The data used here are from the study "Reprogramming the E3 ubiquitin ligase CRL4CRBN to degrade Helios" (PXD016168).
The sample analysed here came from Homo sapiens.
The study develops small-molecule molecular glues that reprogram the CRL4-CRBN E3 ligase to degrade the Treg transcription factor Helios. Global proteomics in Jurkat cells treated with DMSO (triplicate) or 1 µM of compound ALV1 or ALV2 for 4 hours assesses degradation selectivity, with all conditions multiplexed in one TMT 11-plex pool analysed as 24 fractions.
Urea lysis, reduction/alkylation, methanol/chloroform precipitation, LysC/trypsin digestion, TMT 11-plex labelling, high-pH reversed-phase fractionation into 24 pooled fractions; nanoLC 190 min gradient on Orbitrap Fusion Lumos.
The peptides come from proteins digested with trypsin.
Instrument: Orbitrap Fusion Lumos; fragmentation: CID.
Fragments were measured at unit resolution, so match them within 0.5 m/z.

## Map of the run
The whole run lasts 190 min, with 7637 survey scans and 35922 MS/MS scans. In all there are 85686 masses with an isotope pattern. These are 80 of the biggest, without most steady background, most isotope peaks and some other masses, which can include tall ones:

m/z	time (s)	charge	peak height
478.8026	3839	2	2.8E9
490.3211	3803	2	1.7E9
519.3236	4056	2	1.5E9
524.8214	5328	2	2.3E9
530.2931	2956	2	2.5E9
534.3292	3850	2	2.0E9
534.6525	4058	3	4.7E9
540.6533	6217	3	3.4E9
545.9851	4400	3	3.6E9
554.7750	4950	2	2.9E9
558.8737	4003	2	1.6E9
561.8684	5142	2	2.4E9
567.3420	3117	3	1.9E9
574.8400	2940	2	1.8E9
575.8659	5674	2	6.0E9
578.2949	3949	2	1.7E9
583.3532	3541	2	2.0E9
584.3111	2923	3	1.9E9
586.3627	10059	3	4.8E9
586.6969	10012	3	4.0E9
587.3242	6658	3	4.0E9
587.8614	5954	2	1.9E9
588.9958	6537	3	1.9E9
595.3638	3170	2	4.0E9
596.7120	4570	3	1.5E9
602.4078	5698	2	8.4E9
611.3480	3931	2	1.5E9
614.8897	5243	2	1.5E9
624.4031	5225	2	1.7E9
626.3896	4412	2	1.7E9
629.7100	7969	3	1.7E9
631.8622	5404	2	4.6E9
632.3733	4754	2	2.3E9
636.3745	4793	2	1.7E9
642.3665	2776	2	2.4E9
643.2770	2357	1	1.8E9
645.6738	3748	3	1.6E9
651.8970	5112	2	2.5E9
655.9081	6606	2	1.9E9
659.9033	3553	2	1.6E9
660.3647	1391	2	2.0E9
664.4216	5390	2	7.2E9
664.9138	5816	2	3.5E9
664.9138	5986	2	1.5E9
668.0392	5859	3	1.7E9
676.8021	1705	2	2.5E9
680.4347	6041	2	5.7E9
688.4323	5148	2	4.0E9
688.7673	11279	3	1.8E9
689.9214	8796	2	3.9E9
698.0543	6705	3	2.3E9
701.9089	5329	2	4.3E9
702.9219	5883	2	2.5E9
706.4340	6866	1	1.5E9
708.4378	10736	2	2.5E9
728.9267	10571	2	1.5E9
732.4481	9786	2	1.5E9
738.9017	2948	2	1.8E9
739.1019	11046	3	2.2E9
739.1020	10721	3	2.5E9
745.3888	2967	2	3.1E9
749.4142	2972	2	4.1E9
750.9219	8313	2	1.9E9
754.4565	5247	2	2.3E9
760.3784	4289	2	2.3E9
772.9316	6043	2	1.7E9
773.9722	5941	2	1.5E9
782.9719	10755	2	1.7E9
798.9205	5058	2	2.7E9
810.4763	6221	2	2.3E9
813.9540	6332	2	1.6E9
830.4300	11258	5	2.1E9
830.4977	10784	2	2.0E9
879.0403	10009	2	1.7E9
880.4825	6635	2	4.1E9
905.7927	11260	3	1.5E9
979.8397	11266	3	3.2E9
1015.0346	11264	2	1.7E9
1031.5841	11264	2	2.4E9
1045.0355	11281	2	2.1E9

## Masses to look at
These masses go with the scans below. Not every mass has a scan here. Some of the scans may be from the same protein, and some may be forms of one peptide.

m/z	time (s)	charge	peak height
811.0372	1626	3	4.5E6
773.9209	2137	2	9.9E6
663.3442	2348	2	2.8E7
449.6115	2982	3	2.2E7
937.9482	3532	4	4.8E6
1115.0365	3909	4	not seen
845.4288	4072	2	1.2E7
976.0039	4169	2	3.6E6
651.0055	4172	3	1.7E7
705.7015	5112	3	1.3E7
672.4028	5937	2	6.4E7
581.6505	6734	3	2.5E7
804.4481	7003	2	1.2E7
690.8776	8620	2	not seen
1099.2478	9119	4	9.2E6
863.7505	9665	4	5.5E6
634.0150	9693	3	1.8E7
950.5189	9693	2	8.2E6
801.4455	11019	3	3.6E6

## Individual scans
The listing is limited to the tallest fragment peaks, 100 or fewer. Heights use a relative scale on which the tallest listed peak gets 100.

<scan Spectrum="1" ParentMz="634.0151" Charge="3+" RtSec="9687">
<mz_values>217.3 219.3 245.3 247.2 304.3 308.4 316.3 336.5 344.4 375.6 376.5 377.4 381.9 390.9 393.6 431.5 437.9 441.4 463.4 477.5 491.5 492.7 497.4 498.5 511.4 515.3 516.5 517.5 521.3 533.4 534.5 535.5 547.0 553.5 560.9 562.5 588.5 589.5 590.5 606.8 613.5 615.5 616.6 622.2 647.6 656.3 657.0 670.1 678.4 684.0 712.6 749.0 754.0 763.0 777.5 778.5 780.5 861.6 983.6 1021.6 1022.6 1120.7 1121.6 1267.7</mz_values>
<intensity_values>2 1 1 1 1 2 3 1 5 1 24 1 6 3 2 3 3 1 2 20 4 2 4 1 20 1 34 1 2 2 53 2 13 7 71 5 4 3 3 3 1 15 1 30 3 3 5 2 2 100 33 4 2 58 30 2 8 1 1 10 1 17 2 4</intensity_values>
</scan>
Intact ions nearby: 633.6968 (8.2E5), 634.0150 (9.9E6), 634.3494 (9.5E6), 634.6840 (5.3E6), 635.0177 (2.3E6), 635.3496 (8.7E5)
Annotation: y1 +K(+229.16) at 376.5, y2 +T at 477.5, y3 +G at 534.5, y5 +FV at 780.5, y5 2+ at 390.9, y8 2+ +PFV at 562.5, b5 at 777.5, b6 2+ +P at 437.9, b7 +F at 1021.6, b7 2+ at 511.4, b8 +V at 1120.7, b8 2+ at 560.9, b9 +F at 1267.7, b10 2+ +V at 684.0, b11 2+ +G at 712.6, b12 2+ +T at 763.0, y3-H2O at 516.5, y4-H2O at 615.5, y6-H2O 2+ at 431.5, y8-H2O 2+ at 553.5, b12-H2O 2+ at 754.0, y1 M+1 at 377.4, y3-H2O M+1 at 517.5, y3 M+1 at 535.5, y4-H2O M+1 at 616.6, b5 M+1 at 778.5, b7 M+1 at 1022.6, b8 M+1 at 1121.6
Ranking:
- (+229.16)-EDGM(+15.99)VPFVFVGTK(+229.16), probability 99%
From: RNA-binding protein FXR1 (FXR1, P51114)

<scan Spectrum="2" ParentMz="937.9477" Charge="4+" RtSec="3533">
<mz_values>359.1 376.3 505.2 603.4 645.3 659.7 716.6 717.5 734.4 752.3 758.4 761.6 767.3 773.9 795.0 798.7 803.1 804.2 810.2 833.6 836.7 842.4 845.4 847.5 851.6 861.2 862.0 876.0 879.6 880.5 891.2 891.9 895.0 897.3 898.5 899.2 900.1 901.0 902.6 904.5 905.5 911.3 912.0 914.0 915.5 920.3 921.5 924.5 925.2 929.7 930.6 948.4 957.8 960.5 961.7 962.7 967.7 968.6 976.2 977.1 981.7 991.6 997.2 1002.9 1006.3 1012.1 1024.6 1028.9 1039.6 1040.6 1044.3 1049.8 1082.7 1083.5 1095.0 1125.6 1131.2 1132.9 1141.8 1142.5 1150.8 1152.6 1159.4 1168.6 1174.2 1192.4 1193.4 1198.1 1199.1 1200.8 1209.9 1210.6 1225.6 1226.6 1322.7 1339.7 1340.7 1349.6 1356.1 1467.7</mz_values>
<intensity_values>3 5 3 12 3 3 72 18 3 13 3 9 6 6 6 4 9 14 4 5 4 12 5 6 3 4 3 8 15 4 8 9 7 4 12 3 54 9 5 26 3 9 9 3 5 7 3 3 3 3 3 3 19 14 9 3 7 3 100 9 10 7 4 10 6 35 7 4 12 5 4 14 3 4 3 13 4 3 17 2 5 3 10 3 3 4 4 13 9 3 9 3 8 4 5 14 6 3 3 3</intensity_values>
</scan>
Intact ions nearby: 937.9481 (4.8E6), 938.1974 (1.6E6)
Annotation: y1 +K(+229.16) at 376.3, y5 at 879.6, y6 +C(+57.02) at 1039.6, y7 +E at 1168.6, y8 +G at 1225.6, y9 +N at 1339.7, y10 +Q at 1467.7, y11 2+ +H at 803.1, y13 2+ +PP at 900.1, y18 2+ at 1159.4, y23 3+ at 1049.8, b3 +(+229.16)-EED at 603.4, b5 +LE at 845.4, b6 +D at 960.5, b11 2+ at 876.0, b13 2+ +AE at 976.2, b14 2+ +P at 1024.6, b16 2+ +PH at 1141.8, b16 3+ at 761.6, b17 3+ +Q at 804.2, b20 3+ +NGE at 904.5, b21 3+ +C(+57.02) at 957.8, y9-NH3 at 1322.7, y13-H2O 2+ at 891.2, y22 3+ or b22 3+ at 1012.1, y5 M+1 at 880.5, b6 M+1 at 961.7, y6 M+1 at 1040.6, y8 M+1 at 1226.6, y9 M+1 at 1340.7
Ranking:
- (+229.16)-EEDLEDK(+229.16)NN(+0.98)FGAEPPHQNGEC(+57.02)YPNEK(+229.16), probability 60%
- (+229.16)-EEDLEDK(+229.16)N(+0.98)NFGAEPPHQNGEC(+57.02)YPNEK(+229.16), probability 35%
From: Heat shock protein 105 kDa (HSPH1, Q92598)

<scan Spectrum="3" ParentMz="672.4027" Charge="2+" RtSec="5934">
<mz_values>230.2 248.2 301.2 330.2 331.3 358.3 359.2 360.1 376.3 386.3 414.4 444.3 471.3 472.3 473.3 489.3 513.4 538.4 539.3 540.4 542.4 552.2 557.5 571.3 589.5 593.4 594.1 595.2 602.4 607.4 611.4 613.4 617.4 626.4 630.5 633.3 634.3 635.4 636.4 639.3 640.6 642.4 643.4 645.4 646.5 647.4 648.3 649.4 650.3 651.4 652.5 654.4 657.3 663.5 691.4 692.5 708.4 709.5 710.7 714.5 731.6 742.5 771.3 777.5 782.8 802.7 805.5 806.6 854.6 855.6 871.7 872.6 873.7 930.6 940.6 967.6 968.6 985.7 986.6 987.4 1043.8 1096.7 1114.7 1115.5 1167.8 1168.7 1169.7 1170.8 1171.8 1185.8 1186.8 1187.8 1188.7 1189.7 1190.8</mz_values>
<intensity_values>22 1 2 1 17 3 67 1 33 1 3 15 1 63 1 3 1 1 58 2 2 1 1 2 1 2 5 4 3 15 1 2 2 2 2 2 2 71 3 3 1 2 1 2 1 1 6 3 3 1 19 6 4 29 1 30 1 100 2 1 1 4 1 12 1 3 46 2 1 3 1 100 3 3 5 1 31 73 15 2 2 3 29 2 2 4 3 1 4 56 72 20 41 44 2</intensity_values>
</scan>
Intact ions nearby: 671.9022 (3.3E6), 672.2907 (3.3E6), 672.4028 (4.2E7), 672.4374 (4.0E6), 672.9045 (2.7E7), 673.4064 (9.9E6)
Annotation: y1 +K(+229.16) at 376.3, y2 +Y at 539.3, y3 +L at 652.5, y4 +G at 709.5, y5 +Y at 872.6, y6 +L at 985.7, b1 +(+229.16)-E at 359.2, b2 +L at 472.3, b3 +Y at 635.4, b4 +G at 692.5, b5 +L at 805.5, b6 +Y at 968.6, y1-H2O at 358.3, y5-NH3 at 855.6, a1 at 331.3, a2 at 444.3, a3 at 607.4, a5 at 777.5, a6 at 940.6, p-H2O 2+ at 663.5, b1 M+1 at 360.1, b2 M+1 at 473.3, y2 M+1 at 540.4, b3 M+1 at 636.4, y4 M+1 at 710.7, b5 M+1 at 806.6, y5 M+1 at 873.7, y6 M+1 at 986.6
Ranking:
- (+229.16)-ELYGLYK(+229.16), probability 99%
From: Acyl-CoA-binding domain-containing protein 7 (ACBD7, Q8N6N7)

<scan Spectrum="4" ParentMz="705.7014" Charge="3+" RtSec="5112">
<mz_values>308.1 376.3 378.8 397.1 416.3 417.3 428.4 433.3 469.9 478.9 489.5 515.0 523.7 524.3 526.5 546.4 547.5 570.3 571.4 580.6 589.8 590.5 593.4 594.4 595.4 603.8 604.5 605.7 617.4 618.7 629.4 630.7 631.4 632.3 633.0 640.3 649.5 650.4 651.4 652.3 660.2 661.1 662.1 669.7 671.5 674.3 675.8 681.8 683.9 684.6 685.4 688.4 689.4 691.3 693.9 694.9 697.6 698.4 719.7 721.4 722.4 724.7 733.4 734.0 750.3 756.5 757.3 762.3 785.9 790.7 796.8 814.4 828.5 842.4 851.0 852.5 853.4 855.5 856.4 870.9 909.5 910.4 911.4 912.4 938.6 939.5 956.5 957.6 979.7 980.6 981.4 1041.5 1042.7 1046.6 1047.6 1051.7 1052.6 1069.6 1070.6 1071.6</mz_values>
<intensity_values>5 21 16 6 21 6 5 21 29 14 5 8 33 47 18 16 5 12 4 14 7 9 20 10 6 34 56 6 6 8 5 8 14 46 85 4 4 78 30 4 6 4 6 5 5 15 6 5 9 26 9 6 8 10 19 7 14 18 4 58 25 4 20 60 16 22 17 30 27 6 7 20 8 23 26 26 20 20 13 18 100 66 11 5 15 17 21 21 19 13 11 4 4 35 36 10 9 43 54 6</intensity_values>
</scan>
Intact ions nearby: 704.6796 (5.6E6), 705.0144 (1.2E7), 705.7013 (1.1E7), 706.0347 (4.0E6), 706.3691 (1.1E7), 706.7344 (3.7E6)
Annotation: y1 +K(+229.16) at 376.3, y2 +G at 433.3, y3 +C(+57.02) at 593.4, y4 +G at 650.4, y5 +A at 721.4, y6 +M at 852.5, y7 +G at 909.5, y8 +H at 1046.6, y8 2+ at 523.7, y9 2+ +I at 580.6, b2 +(+229.16)-GE at 416.3, b4 +PG at 570.3, b5 +W at 756.5, b6 +V at 855.5, b7 +T at 956.5, b8 +I at 1069.6, b9 2+ +H at 603.8, b12 2+ +GMA at 733.4, b7-H2O at 938.6, b8-H2O 2+ at 526.5, b10 2+ or y4-H2O at 632.3, b2 M+1 at 417.3, b4 M+1 at 571.4, y3 M+1 at 594.4, y4 M+1 at 651.4, y5 M+1 at 722.4, b6 M+1 at 856.4, y7 M+1 at 910.4
Ranking:
- (+229.16)-GEPGWVTIHGMAGC(+57.02)GK(+229.16), probability 99%
From: Isoform 3 of Apoptotic protease-activating factor 1 (APAF1, O14727-3) (or a close relative)

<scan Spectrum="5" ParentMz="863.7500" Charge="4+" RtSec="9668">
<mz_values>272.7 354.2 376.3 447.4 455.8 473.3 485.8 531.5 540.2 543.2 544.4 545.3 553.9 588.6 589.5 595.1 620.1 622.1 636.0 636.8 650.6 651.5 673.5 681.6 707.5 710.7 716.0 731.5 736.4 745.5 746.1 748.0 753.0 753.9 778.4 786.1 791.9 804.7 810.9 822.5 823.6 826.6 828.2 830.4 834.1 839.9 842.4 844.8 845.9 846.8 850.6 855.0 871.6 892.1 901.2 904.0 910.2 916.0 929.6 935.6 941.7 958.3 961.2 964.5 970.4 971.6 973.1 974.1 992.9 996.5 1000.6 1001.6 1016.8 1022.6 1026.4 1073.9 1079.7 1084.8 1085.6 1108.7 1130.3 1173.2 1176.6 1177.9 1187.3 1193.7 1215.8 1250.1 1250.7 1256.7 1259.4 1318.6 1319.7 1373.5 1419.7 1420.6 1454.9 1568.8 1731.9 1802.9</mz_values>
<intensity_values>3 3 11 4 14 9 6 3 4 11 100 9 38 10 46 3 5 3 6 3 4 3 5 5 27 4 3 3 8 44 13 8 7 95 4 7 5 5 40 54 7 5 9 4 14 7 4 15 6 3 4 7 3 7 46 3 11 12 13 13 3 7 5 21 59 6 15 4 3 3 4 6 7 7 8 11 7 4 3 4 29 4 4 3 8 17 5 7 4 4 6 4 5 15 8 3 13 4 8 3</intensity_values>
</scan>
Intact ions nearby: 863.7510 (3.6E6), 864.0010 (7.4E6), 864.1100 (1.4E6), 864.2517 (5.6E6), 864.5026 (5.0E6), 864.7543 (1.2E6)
Annotation: y1 +K(+229.16) at 376.3, y2 +A at 447.4, y3 +P at 544.4, y3 2+ at 272.7, y4 +Y at 707.5, y4 2+ at 354.2, y5 +D at 822.5, y6 +I at 935.6, y7 +S at 1022.6, y8 +G at 1079.7, y9 +N at 1193.7, y14 2+ at 826.6, b4 2+ at 455.8, b6 2+ +PV at 553.9, b7 +A at 1177.9, b7 2+ at 589.5, b9 2+ +PS at 681.6, b10 2+ +Q at 745.5, b12 2+ +PT at 844.8, b13 2+ +L at 901.2, b14 2+ +G at 929.6, b16 2+ +SS at 1016.8, b17 2+ +N at 1073.9, b18 2+ +I at 1130.3, b19 2+ +N at 1187.3, b20 2+ +G at 1215.8, b21 2+ +S at 1259.4, b23 2+ +ID at 1373.5, b24 2+ +Y at 1454.9, b15-H2O 2+ or b15-NH3 2+ at 964.5, b15 2+ or y17-H2O 2+ at 973.1, y3 M+1 at 545.3, y5 M+1 at 823.6
Ranking:
- (+229.16)-LK(+229.16)PLPVAPSQPTLGSSNINGSIDYPAK(+229.16), probability 99%
From: Zinc finger protein 217 (ZNF217, O75362)

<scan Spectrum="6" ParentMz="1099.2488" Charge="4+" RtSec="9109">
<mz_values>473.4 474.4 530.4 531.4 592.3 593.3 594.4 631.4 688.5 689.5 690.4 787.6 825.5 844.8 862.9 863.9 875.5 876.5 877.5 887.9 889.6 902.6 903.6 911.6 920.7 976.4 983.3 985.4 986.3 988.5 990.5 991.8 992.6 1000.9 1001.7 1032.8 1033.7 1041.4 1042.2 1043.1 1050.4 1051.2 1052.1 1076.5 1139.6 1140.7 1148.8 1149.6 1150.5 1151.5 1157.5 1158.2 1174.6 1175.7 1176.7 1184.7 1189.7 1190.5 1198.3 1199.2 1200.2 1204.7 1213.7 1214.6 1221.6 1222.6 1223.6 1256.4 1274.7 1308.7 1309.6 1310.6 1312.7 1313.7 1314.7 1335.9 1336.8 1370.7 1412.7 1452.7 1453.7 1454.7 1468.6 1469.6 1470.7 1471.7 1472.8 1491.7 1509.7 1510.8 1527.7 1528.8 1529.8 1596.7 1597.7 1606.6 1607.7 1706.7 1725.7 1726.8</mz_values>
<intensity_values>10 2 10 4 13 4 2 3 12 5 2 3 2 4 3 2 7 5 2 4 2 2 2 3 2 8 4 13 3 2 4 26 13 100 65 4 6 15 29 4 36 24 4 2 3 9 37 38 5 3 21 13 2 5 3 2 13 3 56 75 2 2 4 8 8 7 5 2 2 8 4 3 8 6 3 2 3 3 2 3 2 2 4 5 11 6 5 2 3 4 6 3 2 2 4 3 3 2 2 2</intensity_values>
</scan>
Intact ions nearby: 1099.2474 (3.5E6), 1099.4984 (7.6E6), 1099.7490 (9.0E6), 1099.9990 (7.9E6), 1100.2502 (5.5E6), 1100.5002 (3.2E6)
Annotation: y2 +PK(+229.16) at 473.4, y3 +G at 530.4, y4 +T at 631.4, y5 +G at 688.5, y6 +V at 787.6, y7 +D at 902.6, y10 +GSE at 1175.7, y11 +V at 1274.7, y18 2+ at 1000.9, y19 2+ +V at 1050.4, y21 2+ +DV at 1157.5, y22 2+ +I at 1213.7, y24 2+ +DE at 1335.9, b3 +(+229.16)-SC(+57.02)D at 592.3, b6 +PGE at 875.5, b7 +D at 990.5, b9 +C(+57.02)A at 1221.6, b10 +S at 1308.7, b11 +C(+57.02) at 1468.6, b12 +Q at 1596.7, b18 2+ at 1148.8, b19 2+ +V at 1198.3, y18-H2O 2+ at 991.8, b13-H2O at 1706.7, y19-H2O 2+ or b16 2+ at 1041.4, y2 M+1 at 474.4, y3 M+1 at 531.4, b3 M+1 at 593.3, y10 M+1 at 1176.7, b9 M+1 at 1222.6, b10 M+1 at 1309.6
Ranking:
- (+229.16)-SC(+57.02)DPGEDC(+57.02)ASC(+57.02)QQDEIDVVPESPLSDVGSEDVGTGPK(+229.16), probability 99%
From: Poly(ADP-ribose) glycohydrolase (PARG, Q86W56)

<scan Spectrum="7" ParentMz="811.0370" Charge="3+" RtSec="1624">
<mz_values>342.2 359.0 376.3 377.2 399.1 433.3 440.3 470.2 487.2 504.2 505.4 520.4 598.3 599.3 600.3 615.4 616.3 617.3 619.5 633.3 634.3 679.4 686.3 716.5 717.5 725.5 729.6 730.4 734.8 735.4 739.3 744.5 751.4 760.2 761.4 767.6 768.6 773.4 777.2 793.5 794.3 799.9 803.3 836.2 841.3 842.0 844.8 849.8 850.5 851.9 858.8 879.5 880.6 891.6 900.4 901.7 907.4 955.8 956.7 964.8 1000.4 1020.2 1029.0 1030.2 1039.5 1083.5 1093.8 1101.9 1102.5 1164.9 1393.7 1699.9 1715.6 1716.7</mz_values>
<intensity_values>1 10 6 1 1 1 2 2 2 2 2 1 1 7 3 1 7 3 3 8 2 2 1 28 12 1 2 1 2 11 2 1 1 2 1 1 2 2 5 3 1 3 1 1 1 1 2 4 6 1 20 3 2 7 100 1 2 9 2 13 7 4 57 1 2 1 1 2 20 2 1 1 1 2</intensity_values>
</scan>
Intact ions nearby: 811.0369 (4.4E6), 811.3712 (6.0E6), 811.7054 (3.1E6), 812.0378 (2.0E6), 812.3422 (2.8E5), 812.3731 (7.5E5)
Annotation: y2 +EK(+229.16) at 505.4, y3 +N at 619.5, y4 +P at 716.5, y4 2+ at 359.0, y5 +Y at 879.5, y5 2+ at 440.3, y13 2+ at 900.4, y14 2+ +E at 964.8, y17 3+ +FGA at 735.4, y18 3+ +N at 773.4, b5 at 504.2, b6 +E at 633.3, b14 2+ at 777.2, b15 2+ +Y at 858.8, b5-NH3 at 487.2, b6-NH3 at 616.3, b6-NH3 M+1 at 617.3, b6 M+1 at 634.3, y4 M+1 at 717.5, y5 M+1 at 880.6
Ranking:
- NNFGAEPPHQNGEC(+57.02)YPNEK(+229.16), probability 99%
From: Heat shock protein 105 kDa (HSPH1, Q92598)

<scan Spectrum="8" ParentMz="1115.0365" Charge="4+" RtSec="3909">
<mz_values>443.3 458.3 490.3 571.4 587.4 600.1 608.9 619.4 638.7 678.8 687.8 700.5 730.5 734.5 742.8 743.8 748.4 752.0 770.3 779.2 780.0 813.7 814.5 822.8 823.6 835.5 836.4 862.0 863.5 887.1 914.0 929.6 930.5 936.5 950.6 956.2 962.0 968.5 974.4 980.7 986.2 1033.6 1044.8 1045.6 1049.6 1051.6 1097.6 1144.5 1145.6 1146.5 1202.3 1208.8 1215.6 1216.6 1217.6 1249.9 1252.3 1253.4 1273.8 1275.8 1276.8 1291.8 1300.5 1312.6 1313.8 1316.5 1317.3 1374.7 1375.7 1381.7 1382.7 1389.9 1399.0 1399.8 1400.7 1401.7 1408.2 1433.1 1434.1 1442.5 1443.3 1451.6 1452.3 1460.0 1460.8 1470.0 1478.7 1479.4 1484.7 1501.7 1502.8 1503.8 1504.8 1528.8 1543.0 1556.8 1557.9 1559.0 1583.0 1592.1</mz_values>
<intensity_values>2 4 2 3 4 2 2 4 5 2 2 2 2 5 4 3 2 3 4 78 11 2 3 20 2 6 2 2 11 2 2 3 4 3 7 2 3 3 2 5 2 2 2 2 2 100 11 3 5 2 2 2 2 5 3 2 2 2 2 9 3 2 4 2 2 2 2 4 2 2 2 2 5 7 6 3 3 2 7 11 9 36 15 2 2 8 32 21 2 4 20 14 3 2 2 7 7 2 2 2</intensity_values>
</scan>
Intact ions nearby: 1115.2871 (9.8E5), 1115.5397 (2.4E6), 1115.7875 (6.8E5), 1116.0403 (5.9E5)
Annotation: y3 +ENK(+229.16) at 619.4, y4 +E at 748.4, y5 +S at 835.5, y6 +T at 936.5, y9 +PEL at 1275.8, y12 +PPS at 1556.8, y12 2+ at 779.2, y13 2+ +S at 822.8, y25 2+ at 1478.7, b3 +(+229.16)-NVQ at 571.4, b5 +QD at 814.5, b6 +N(+0.98) at 929.6, b8 +SE at 1145.6, b9 +A at 1216.6, b11 +GT at 1374.7, b12 +Q at 1502.8, b25 2+ at 1451.6, b25-H2O 2+ at 1442.5, y5 M+1 at 836.4, b8 M+1 at 1146.5, b9 M+1 at 1217.6, y9 M+1 at 1276.8, b11 M+1 at 1375.7, b12 M+1 at 1503.8, y12 M+1 at 1557.9
Ranking:
- (+229.16)-NVQQDN(+0.98)SEAGTQPQVQTDAQQTSQSPPSPELTSEENK(+229.16), probability 70%
- (+229.16)-NVQQ(+0.98)DNSEAGTQPQVQTDAQQTSQSPPSPELTSEENK(+229.16), probability 10%
From: Heat shock protein 105 kDa (HSPH1, Q92598)

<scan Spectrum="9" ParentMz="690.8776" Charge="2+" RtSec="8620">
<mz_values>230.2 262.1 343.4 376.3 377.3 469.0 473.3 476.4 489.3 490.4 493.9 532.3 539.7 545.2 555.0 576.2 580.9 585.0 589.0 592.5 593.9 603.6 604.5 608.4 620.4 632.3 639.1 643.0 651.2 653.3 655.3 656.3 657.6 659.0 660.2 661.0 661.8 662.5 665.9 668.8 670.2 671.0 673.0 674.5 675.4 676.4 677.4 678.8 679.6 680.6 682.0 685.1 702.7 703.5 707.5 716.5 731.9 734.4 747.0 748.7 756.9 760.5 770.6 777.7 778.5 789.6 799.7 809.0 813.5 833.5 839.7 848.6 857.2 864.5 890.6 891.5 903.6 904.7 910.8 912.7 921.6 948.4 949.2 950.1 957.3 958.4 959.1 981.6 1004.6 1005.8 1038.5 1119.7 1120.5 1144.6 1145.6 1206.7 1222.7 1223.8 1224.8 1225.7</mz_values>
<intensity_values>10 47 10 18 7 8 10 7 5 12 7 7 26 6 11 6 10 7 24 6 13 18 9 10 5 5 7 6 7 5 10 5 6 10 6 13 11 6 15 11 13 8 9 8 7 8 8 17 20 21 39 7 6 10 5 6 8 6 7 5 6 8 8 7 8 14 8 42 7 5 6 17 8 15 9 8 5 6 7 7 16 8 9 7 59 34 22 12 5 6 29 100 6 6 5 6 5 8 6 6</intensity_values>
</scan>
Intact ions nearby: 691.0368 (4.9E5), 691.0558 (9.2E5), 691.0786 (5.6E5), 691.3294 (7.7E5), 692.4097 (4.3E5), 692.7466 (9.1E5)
Annotation: y2 +SR at 262.1, y6 at 778.5, y8 +FL at 1038.5, b1 +(+229.16)-I at 343.4, b2 +F at 490.4, b3 +L at 603.6, b4 +W at 789.6, b5 +N at 903.6, b6 +T at 1004.6, b7 +D at 1119.7, b8 +S at 1206.7, p-H2O 2+ at 682.0, b3 M+1 at 604.5, b7 M+1 at 1120.5
Ranking:
- (+229.16)-IFLWNTDSR, probability 99%
From: Isoform 3 of Apoptotic protease-activating factor 1 (APAF1, O14727-3) (or a close relative)

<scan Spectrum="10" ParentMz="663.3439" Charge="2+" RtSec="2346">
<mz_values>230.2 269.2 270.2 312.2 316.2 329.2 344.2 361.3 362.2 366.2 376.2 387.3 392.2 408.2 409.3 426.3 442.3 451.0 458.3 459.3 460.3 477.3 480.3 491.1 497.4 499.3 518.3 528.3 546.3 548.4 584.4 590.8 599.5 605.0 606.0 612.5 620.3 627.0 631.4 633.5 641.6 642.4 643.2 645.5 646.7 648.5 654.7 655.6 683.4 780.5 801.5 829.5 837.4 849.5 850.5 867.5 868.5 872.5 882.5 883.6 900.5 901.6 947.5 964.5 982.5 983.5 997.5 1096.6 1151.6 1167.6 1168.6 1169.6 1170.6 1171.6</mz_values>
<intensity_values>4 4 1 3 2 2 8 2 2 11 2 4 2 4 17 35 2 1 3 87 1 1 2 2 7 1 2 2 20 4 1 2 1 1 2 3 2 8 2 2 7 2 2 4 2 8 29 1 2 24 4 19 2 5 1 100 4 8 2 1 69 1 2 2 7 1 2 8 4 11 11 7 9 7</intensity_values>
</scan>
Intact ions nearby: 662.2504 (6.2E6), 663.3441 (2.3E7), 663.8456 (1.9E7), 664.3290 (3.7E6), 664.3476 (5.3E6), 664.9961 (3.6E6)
Annotation: y3 +PGR at 329.2, y4 +P at 426.3, y5 +A at 497.4, y6 +W at 683.4, y7 +P at 780.5, y8 +S at 867.5, y9 +D at 982.5, b1 +(+229.16)-N at 344.2, b2 +D at 459.3, b3 +S at 546.3, b5 +PW at 829.5, b6 +A at 900.5, b7 +P at 997.5, b9 +PG at 1151.6, y3-NH3 at 312.2, y4-H2O at 408.2, y4-NH3 at 409.3, y5-NH3 at 480.3, y8-H2O at 849.5, b6-H2O at 882.5, a5 at 801.5, a6 at 872.5, p-H2O 2+ at 654.7, b2 M+1 at 460.3, y8 M+1 at 868.5, b6 M+1 at 901.6, y9 M+1 at 983.5
Ranking:
- (+229.16)-NDSPWAPPGR, probability 99%
From: Zinc finger protein 217 (ZNF217, O75362)

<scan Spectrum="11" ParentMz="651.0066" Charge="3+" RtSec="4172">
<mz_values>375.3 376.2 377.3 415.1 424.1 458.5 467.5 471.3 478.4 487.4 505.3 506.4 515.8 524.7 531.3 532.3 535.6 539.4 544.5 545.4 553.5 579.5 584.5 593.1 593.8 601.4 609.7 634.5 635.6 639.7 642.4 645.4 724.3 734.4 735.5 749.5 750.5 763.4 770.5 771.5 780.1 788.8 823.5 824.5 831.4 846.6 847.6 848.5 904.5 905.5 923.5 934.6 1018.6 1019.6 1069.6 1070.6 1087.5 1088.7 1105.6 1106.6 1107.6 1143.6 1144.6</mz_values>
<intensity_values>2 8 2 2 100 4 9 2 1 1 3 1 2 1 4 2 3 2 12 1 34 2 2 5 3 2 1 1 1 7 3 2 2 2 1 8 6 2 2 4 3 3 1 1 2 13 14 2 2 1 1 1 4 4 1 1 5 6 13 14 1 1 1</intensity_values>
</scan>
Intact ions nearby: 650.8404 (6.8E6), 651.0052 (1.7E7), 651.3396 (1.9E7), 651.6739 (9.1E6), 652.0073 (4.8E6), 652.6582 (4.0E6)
Annotation: y1 +K(+229.16) at 376.2, y2 +E at 505.3, y4 +PF at 749.5, y4 2+ at 375.3, y5 +P at 846.6, y5 2+ at 424.1, y6 2+ +S at 467.5, b5 at 847.6, b7 +GN at 1018.6, b8 +S at 1105.6, b8 2+ at 553.5, b8-H2O 2+ or y8-NH3 2+ at 544.5, y1 M+1 at 377.3, y2 M+1 at 506.4, b5 M+1 at 848.5
Ranking:
- (+229.16)-QESC(+57.02)LGNSPPFEK(+229.16), probability 99%
From: Poly(ADP-ribose) glycohydrolase (PARG, Q86W56)

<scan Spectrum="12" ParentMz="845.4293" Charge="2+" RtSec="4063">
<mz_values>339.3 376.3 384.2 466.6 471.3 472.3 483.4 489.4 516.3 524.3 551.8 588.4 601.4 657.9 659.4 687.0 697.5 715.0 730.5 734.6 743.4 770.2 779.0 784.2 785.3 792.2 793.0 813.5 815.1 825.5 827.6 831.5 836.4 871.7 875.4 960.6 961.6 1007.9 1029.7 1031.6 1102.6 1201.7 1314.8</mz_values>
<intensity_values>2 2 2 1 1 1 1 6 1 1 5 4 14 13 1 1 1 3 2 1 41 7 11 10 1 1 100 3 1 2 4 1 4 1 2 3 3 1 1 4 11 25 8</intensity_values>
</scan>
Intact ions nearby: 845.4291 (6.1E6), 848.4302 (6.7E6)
Annotation: y4 at 376.3, y5 +L at 489.4, y6 +V at 588.4, y8 +AA at 730.5, b5 at 831.5, b6 +E at 960.6, b7 +A at 1031.6, b8 +A at 1102.6, b9 +V at 1201.7, b5-H2O at 813.5, p-H2O 2+ at 836.4
Ranking:
- (+229.16)-EENTQEAAVLNGVS, probability 90%
From: RNA-binding protein FXR1 (FXR1, P51114)

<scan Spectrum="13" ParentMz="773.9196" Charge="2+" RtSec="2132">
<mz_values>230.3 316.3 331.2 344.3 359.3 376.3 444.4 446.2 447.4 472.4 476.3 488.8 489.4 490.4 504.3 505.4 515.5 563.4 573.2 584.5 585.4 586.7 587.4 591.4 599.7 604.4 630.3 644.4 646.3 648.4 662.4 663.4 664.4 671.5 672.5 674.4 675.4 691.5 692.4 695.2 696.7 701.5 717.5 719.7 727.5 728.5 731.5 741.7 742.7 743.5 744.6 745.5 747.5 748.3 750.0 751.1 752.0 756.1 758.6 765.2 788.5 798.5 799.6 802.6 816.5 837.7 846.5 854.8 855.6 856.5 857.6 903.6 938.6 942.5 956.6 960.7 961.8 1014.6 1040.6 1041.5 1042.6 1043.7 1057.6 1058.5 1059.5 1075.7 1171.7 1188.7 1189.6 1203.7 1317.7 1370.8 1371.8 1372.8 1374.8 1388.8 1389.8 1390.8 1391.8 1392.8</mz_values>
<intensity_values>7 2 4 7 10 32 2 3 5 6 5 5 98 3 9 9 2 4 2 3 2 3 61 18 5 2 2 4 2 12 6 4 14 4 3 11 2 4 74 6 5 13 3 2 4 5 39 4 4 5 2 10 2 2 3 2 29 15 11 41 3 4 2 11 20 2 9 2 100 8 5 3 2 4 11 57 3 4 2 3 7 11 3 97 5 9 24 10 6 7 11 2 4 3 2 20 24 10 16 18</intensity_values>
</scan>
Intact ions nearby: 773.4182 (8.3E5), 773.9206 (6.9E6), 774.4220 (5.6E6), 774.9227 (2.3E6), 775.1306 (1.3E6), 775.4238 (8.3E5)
Annotation: y1 +K(+229.16) at 376.3, y2 +I at 489.4, y3 +D at 604.4, y4 +P at 701.5, y5 +G at 758.6, y6 +P at 855.6, y7 +T at 956.6, y8 +S at 1043.7, y9 +C(+57.02) at 1203.7, b1 +(+229.16)-N at 344.3, b2 +C(+57.02) at 504.3, b3 +S at 591.4, b4 +T at 692.4, b6 +PG at 846.5, b8 +PD at 1058.5, b9 +I at 1171.7, y1-NH3 at 359.3, y2-NH3 at 472.4, y3-NH3 at 587.4, y6-H2O at 837.7, y7-H2O at 938.6, b4-H2O at 674.4, b8-H2O at 1040.6, b8-NH3 at 1041.5, a1 at 316.3, a2 at 476.3, a3 at 563.4, a4 at 664.4, p-H2O 2+ at 765.2, y2 M+1 at 490.4, y6 M+1 at 856.5, b8 M+1 at 1059.5
Ranking:
- (+229.16)-NC(+57.02)STPGPDIK(+229.16), probability 99%
From: Poly(ADP-ribose) glycohydrolase (PARG, Q86W56)

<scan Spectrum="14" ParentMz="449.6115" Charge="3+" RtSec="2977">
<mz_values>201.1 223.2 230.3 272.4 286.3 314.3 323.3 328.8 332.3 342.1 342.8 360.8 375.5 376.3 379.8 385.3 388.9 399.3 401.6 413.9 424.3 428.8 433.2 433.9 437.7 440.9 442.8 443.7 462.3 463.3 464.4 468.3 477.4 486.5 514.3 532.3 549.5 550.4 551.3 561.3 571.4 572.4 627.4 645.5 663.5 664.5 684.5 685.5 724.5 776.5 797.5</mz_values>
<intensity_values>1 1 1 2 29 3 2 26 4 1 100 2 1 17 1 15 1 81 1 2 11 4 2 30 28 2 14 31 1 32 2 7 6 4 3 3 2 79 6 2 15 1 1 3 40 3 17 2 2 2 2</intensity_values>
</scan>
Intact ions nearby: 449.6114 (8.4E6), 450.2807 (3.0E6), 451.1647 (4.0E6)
Annotation: y1 +K(+229.16) at 376.3, y2 +S at 463.3, y3 +S at 550.4, y4 +L at 663.5, y4 2+ at 332.3, y5 +L at 776.5, b2 +(+229.16)-GH at 424.3, b3 +F at 571.4, b3 2+ at 286.3, b4 +L at 684.5, b4 2+ at 342.8, b5 +L at 797.5, b5 2+ at 399.3, b6 2+ +S at 442.8, b7 2+ +S at 486.5, y3-H2O at 532.3, y4-H2O at 645.5, y4-H2O 2+ at 323.3, b6-H2O 2+ at 433.9, b7-H2O 2+ at 477.4, p-H2O 3+ at 443.7, y2 M+1 at 464.4, y3 M+1 at 551.3, b3 M+1 at 572.4, y4 M+1 at 664.5, b4 M+1 at 685.5
Ranking:
- (+229.16)-GHFLLSSK(+229.16), probability 99%
From: E3 ubiquitin-protein ligase TRIM21 (TRIM21, P19474)

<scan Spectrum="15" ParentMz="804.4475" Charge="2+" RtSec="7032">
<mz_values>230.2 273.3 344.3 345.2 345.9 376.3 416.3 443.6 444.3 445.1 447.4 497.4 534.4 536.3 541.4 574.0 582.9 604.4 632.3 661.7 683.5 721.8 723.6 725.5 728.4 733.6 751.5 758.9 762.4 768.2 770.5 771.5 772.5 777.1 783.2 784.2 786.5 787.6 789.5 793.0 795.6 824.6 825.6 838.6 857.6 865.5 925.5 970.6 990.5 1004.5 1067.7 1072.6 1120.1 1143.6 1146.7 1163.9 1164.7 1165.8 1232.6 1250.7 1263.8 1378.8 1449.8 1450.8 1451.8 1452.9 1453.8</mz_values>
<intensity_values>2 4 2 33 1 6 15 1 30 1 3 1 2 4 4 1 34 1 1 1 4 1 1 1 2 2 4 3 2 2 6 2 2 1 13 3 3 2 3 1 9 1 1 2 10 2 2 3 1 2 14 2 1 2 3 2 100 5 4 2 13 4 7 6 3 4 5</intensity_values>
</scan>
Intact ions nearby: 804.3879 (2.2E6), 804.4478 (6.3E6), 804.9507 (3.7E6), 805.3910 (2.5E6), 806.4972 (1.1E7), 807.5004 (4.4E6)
Annotation: y1 +K(+229.16) at 376.3, y2 +C(+57.02) at 536.3, y3 +F at 683.5, y4 +S at 770.5, y5 +S at 857.6, y6 +L at 970.6, y7 +P at 1067.7, y7 2+ at 534.4, y8 +P at 1164.7, y8 2+ at 582.9, y9 +V at 1263.8, b1 +(+229.16)-D at 345.2, b2 +V at 444.3, b3 +P at 541.4, b5 +PL at 751.5, b6 +S at 838.6, b9 +SFC(+57.02) at 1232.6, y8-H2O at 1146.7, b5-H2O at 733.6, a2 at 416.3, p-H2O 2+ at 795.6, y4 M+1 at 771.5, y8 M+1 at 1165.8
Ranking:
- (+229.16)-DVPPLSSFC(+57.02)K(+229.16), probability 99%
From: Zinc finger protein 217 (ZNF217, O75362)

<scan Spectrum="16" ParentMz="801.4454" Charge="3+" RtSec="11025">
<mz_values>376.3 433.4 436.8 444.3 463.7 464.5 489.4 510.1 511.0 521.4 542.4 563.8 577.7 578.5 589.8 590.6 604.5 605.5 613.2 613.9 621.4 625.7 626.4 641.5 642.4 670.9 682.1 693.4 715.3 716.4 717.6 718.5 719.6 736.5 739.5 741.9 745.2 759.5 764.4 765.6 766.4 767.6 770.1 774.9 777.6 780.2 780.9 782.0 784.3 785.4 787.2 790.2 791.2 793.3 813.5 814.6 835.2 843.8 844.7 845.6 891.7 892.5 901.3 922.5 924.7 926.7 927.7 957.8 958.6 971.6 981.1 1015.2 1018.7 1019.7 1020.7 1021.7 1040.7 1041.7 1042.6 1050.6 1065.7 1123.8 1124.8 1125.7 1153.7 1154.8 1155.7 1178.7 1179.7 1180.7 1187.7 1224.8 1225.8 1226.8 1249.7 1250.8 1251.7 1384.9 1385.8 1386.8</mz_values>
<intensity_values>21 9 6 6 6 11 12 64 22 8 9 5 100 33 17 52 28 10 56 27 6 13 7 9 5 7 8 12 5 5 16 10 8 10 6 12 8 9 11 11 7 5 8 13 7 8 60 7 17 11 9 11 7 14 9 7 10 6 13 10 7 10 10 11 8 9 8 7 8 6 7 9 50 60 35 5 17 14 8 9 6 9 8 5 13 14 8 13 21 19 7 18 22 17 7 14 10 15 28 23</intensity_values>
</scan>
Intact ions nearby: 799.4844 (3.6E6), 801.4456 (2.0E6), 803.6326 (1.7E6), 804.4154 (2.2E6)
Annotation: y1 +K(+229.16) at 376.3, y2 +L at 489.4, y3 +D at 604.5, y4 +L at 717.6, y7 +PGM(+15.99) at 1018.7, y7 2+ at 510.1, y8 +C(+57.02) at 1178.7, y9 +A at 1249.7, y9 2+ at 625.7, y10 2+ +I at 682.1, b3 +(+229.16)-QAI at 542.4, b4 +V at 641.5, b6 +GD at 813.5, b7 +I at 926.7, b8 +N at 1040.7, b9 +I at 1153.7, b9 2+ at 577.7, b10 +A at 1224.8, b10 2+ at 613.2, b11 +C(+57.02) at 1384.9, b13 2+ +PG at 770.1, b16 2+ +M(+15.99)LD at 957.8, y3 M+1 at 605.5, b8 M+1 at 1041.7
Ranking:
- (+229.16)-QAIVGDINIAC(+57.02)PGM(+15.99)LDLK(+229.16), probability 99%
From: Acyl-CoA-binding domain-containing protein 7 (ACBD7, Q8N6N7)

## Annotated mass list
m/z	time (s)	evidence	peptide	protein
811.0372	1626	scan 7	NNFGAEPPHQNGEC(+57.02)YPNEK(+229.16)	HSPH1
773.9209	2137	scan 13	(+229.16)-NC(+57.02)STPGPDIK(+229.16)	PARG
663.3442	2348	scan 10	(+229.16)-NDSPWAPPGR	ZNF217
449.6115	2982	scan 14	(+229.16)-GHFLLSSK(+229.16)	TRIM21
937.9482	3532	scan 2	(+229.16)-EEDLEDK(+229.16)NN(+0.98)FGAEPPHQNGEC(+57.02)YPNEK(+229.16) (site uncertain)	HSPH1
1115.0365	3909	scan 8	(+229.16)-NVQQDN(+0.98)SEAGTQPQVQTDAQQTSQSPPSPELTSEENK(+229.16) (site uncertain)	HSPH1
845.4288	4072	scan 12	(+229.16)-EENTQEAAVLNGVS	FXR1
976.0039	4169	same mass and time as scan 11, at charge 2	(+229.16)-QESC(+57.02)LGNSPPFEK(+229.16)	PARG
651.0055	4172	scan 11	(+229.16)-QESC(+57.02)LGNSPPFEK(+229.16)	PARG
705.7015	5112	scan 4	(+229.16)-GEPGWVTIHGMAGC(+57.02)GK(+229.16)	APAF1 (or a close relative)
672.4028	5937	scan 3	(+229.16)-ELYGLYK(+229.16)	ACBD7
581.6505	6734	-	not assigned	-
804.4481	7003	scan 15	(+229.16)-DVPPLSSFC(+57.02)K(+229.16)	ZNF217
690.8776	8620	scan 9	(+229.16)-IFLWNTDSR	APAF1 (or a close relative)
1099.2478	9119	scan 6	(+229.16)-SC(+57.02)DPGEDC(+57.02)ASC(+57.02)QQDEIDVVPESPLSDVGSEDVGTGPK(+229.16)	PARG
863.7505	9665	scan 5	(+229.16)-LK(+229.16)PLPVAPSQPTLGSSNINGSIDYPAK(+229.16)	ZNF217
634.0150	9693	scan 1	(+229.16)-EDGM(+15.99)VPFVFVGTK(+229.16)	FXR1
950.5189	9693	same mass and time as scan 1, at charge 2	(+229.16)-EDGM(+15.99)VPFVFVGTK(+229.16)	FXR1
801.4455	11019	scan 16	(+229.16)-QAIVGDINIAC(+57.02)PGM(+15.99)LDLK(+229.16)	ACBD7

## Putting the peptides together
- Scans 1 and 12: 2 peptides of RNA-binding protein FXR1 (FXR1, P51114). These scans cover residues 329-341 and 608-621 of its 621 residues.
- Scans 2, 7 and 8: 3 peptides of Heat shock protein 105 kDa (HSPH1, Q92598). These scans cover residues 530-566 and 825-850 of its 858 residues.
- Scans 3 and 16: 2 peptides of Acyl-CoA-binding domain-containing protein 7 (ACBD7, Q8N6N7). These scans cover residues 28-52 of its 88 residues.
- Scans 4 and 9: 2 peptides of Isoform 3 of Apoptotic protease-activating factor 1 (APAF1, O14727-3). These scans cover residues 134-149 and 810-818 of its 1194 residues. Each could also come from a close relative.
- Scans 5, 10 and 15: 3 peptides of Zinc finger protein 217 (ZNF217, O75362). These scans cover residues 764-773 and 861-897 of its 1048 residues.
- Scans 6, 11 and 13: 3 peptides of Poly(ADP-ribose) glycohydrolase (PARG, Q86W56). These scans cover residues 240-276, 284-296 and 942-951 of its 976 residues.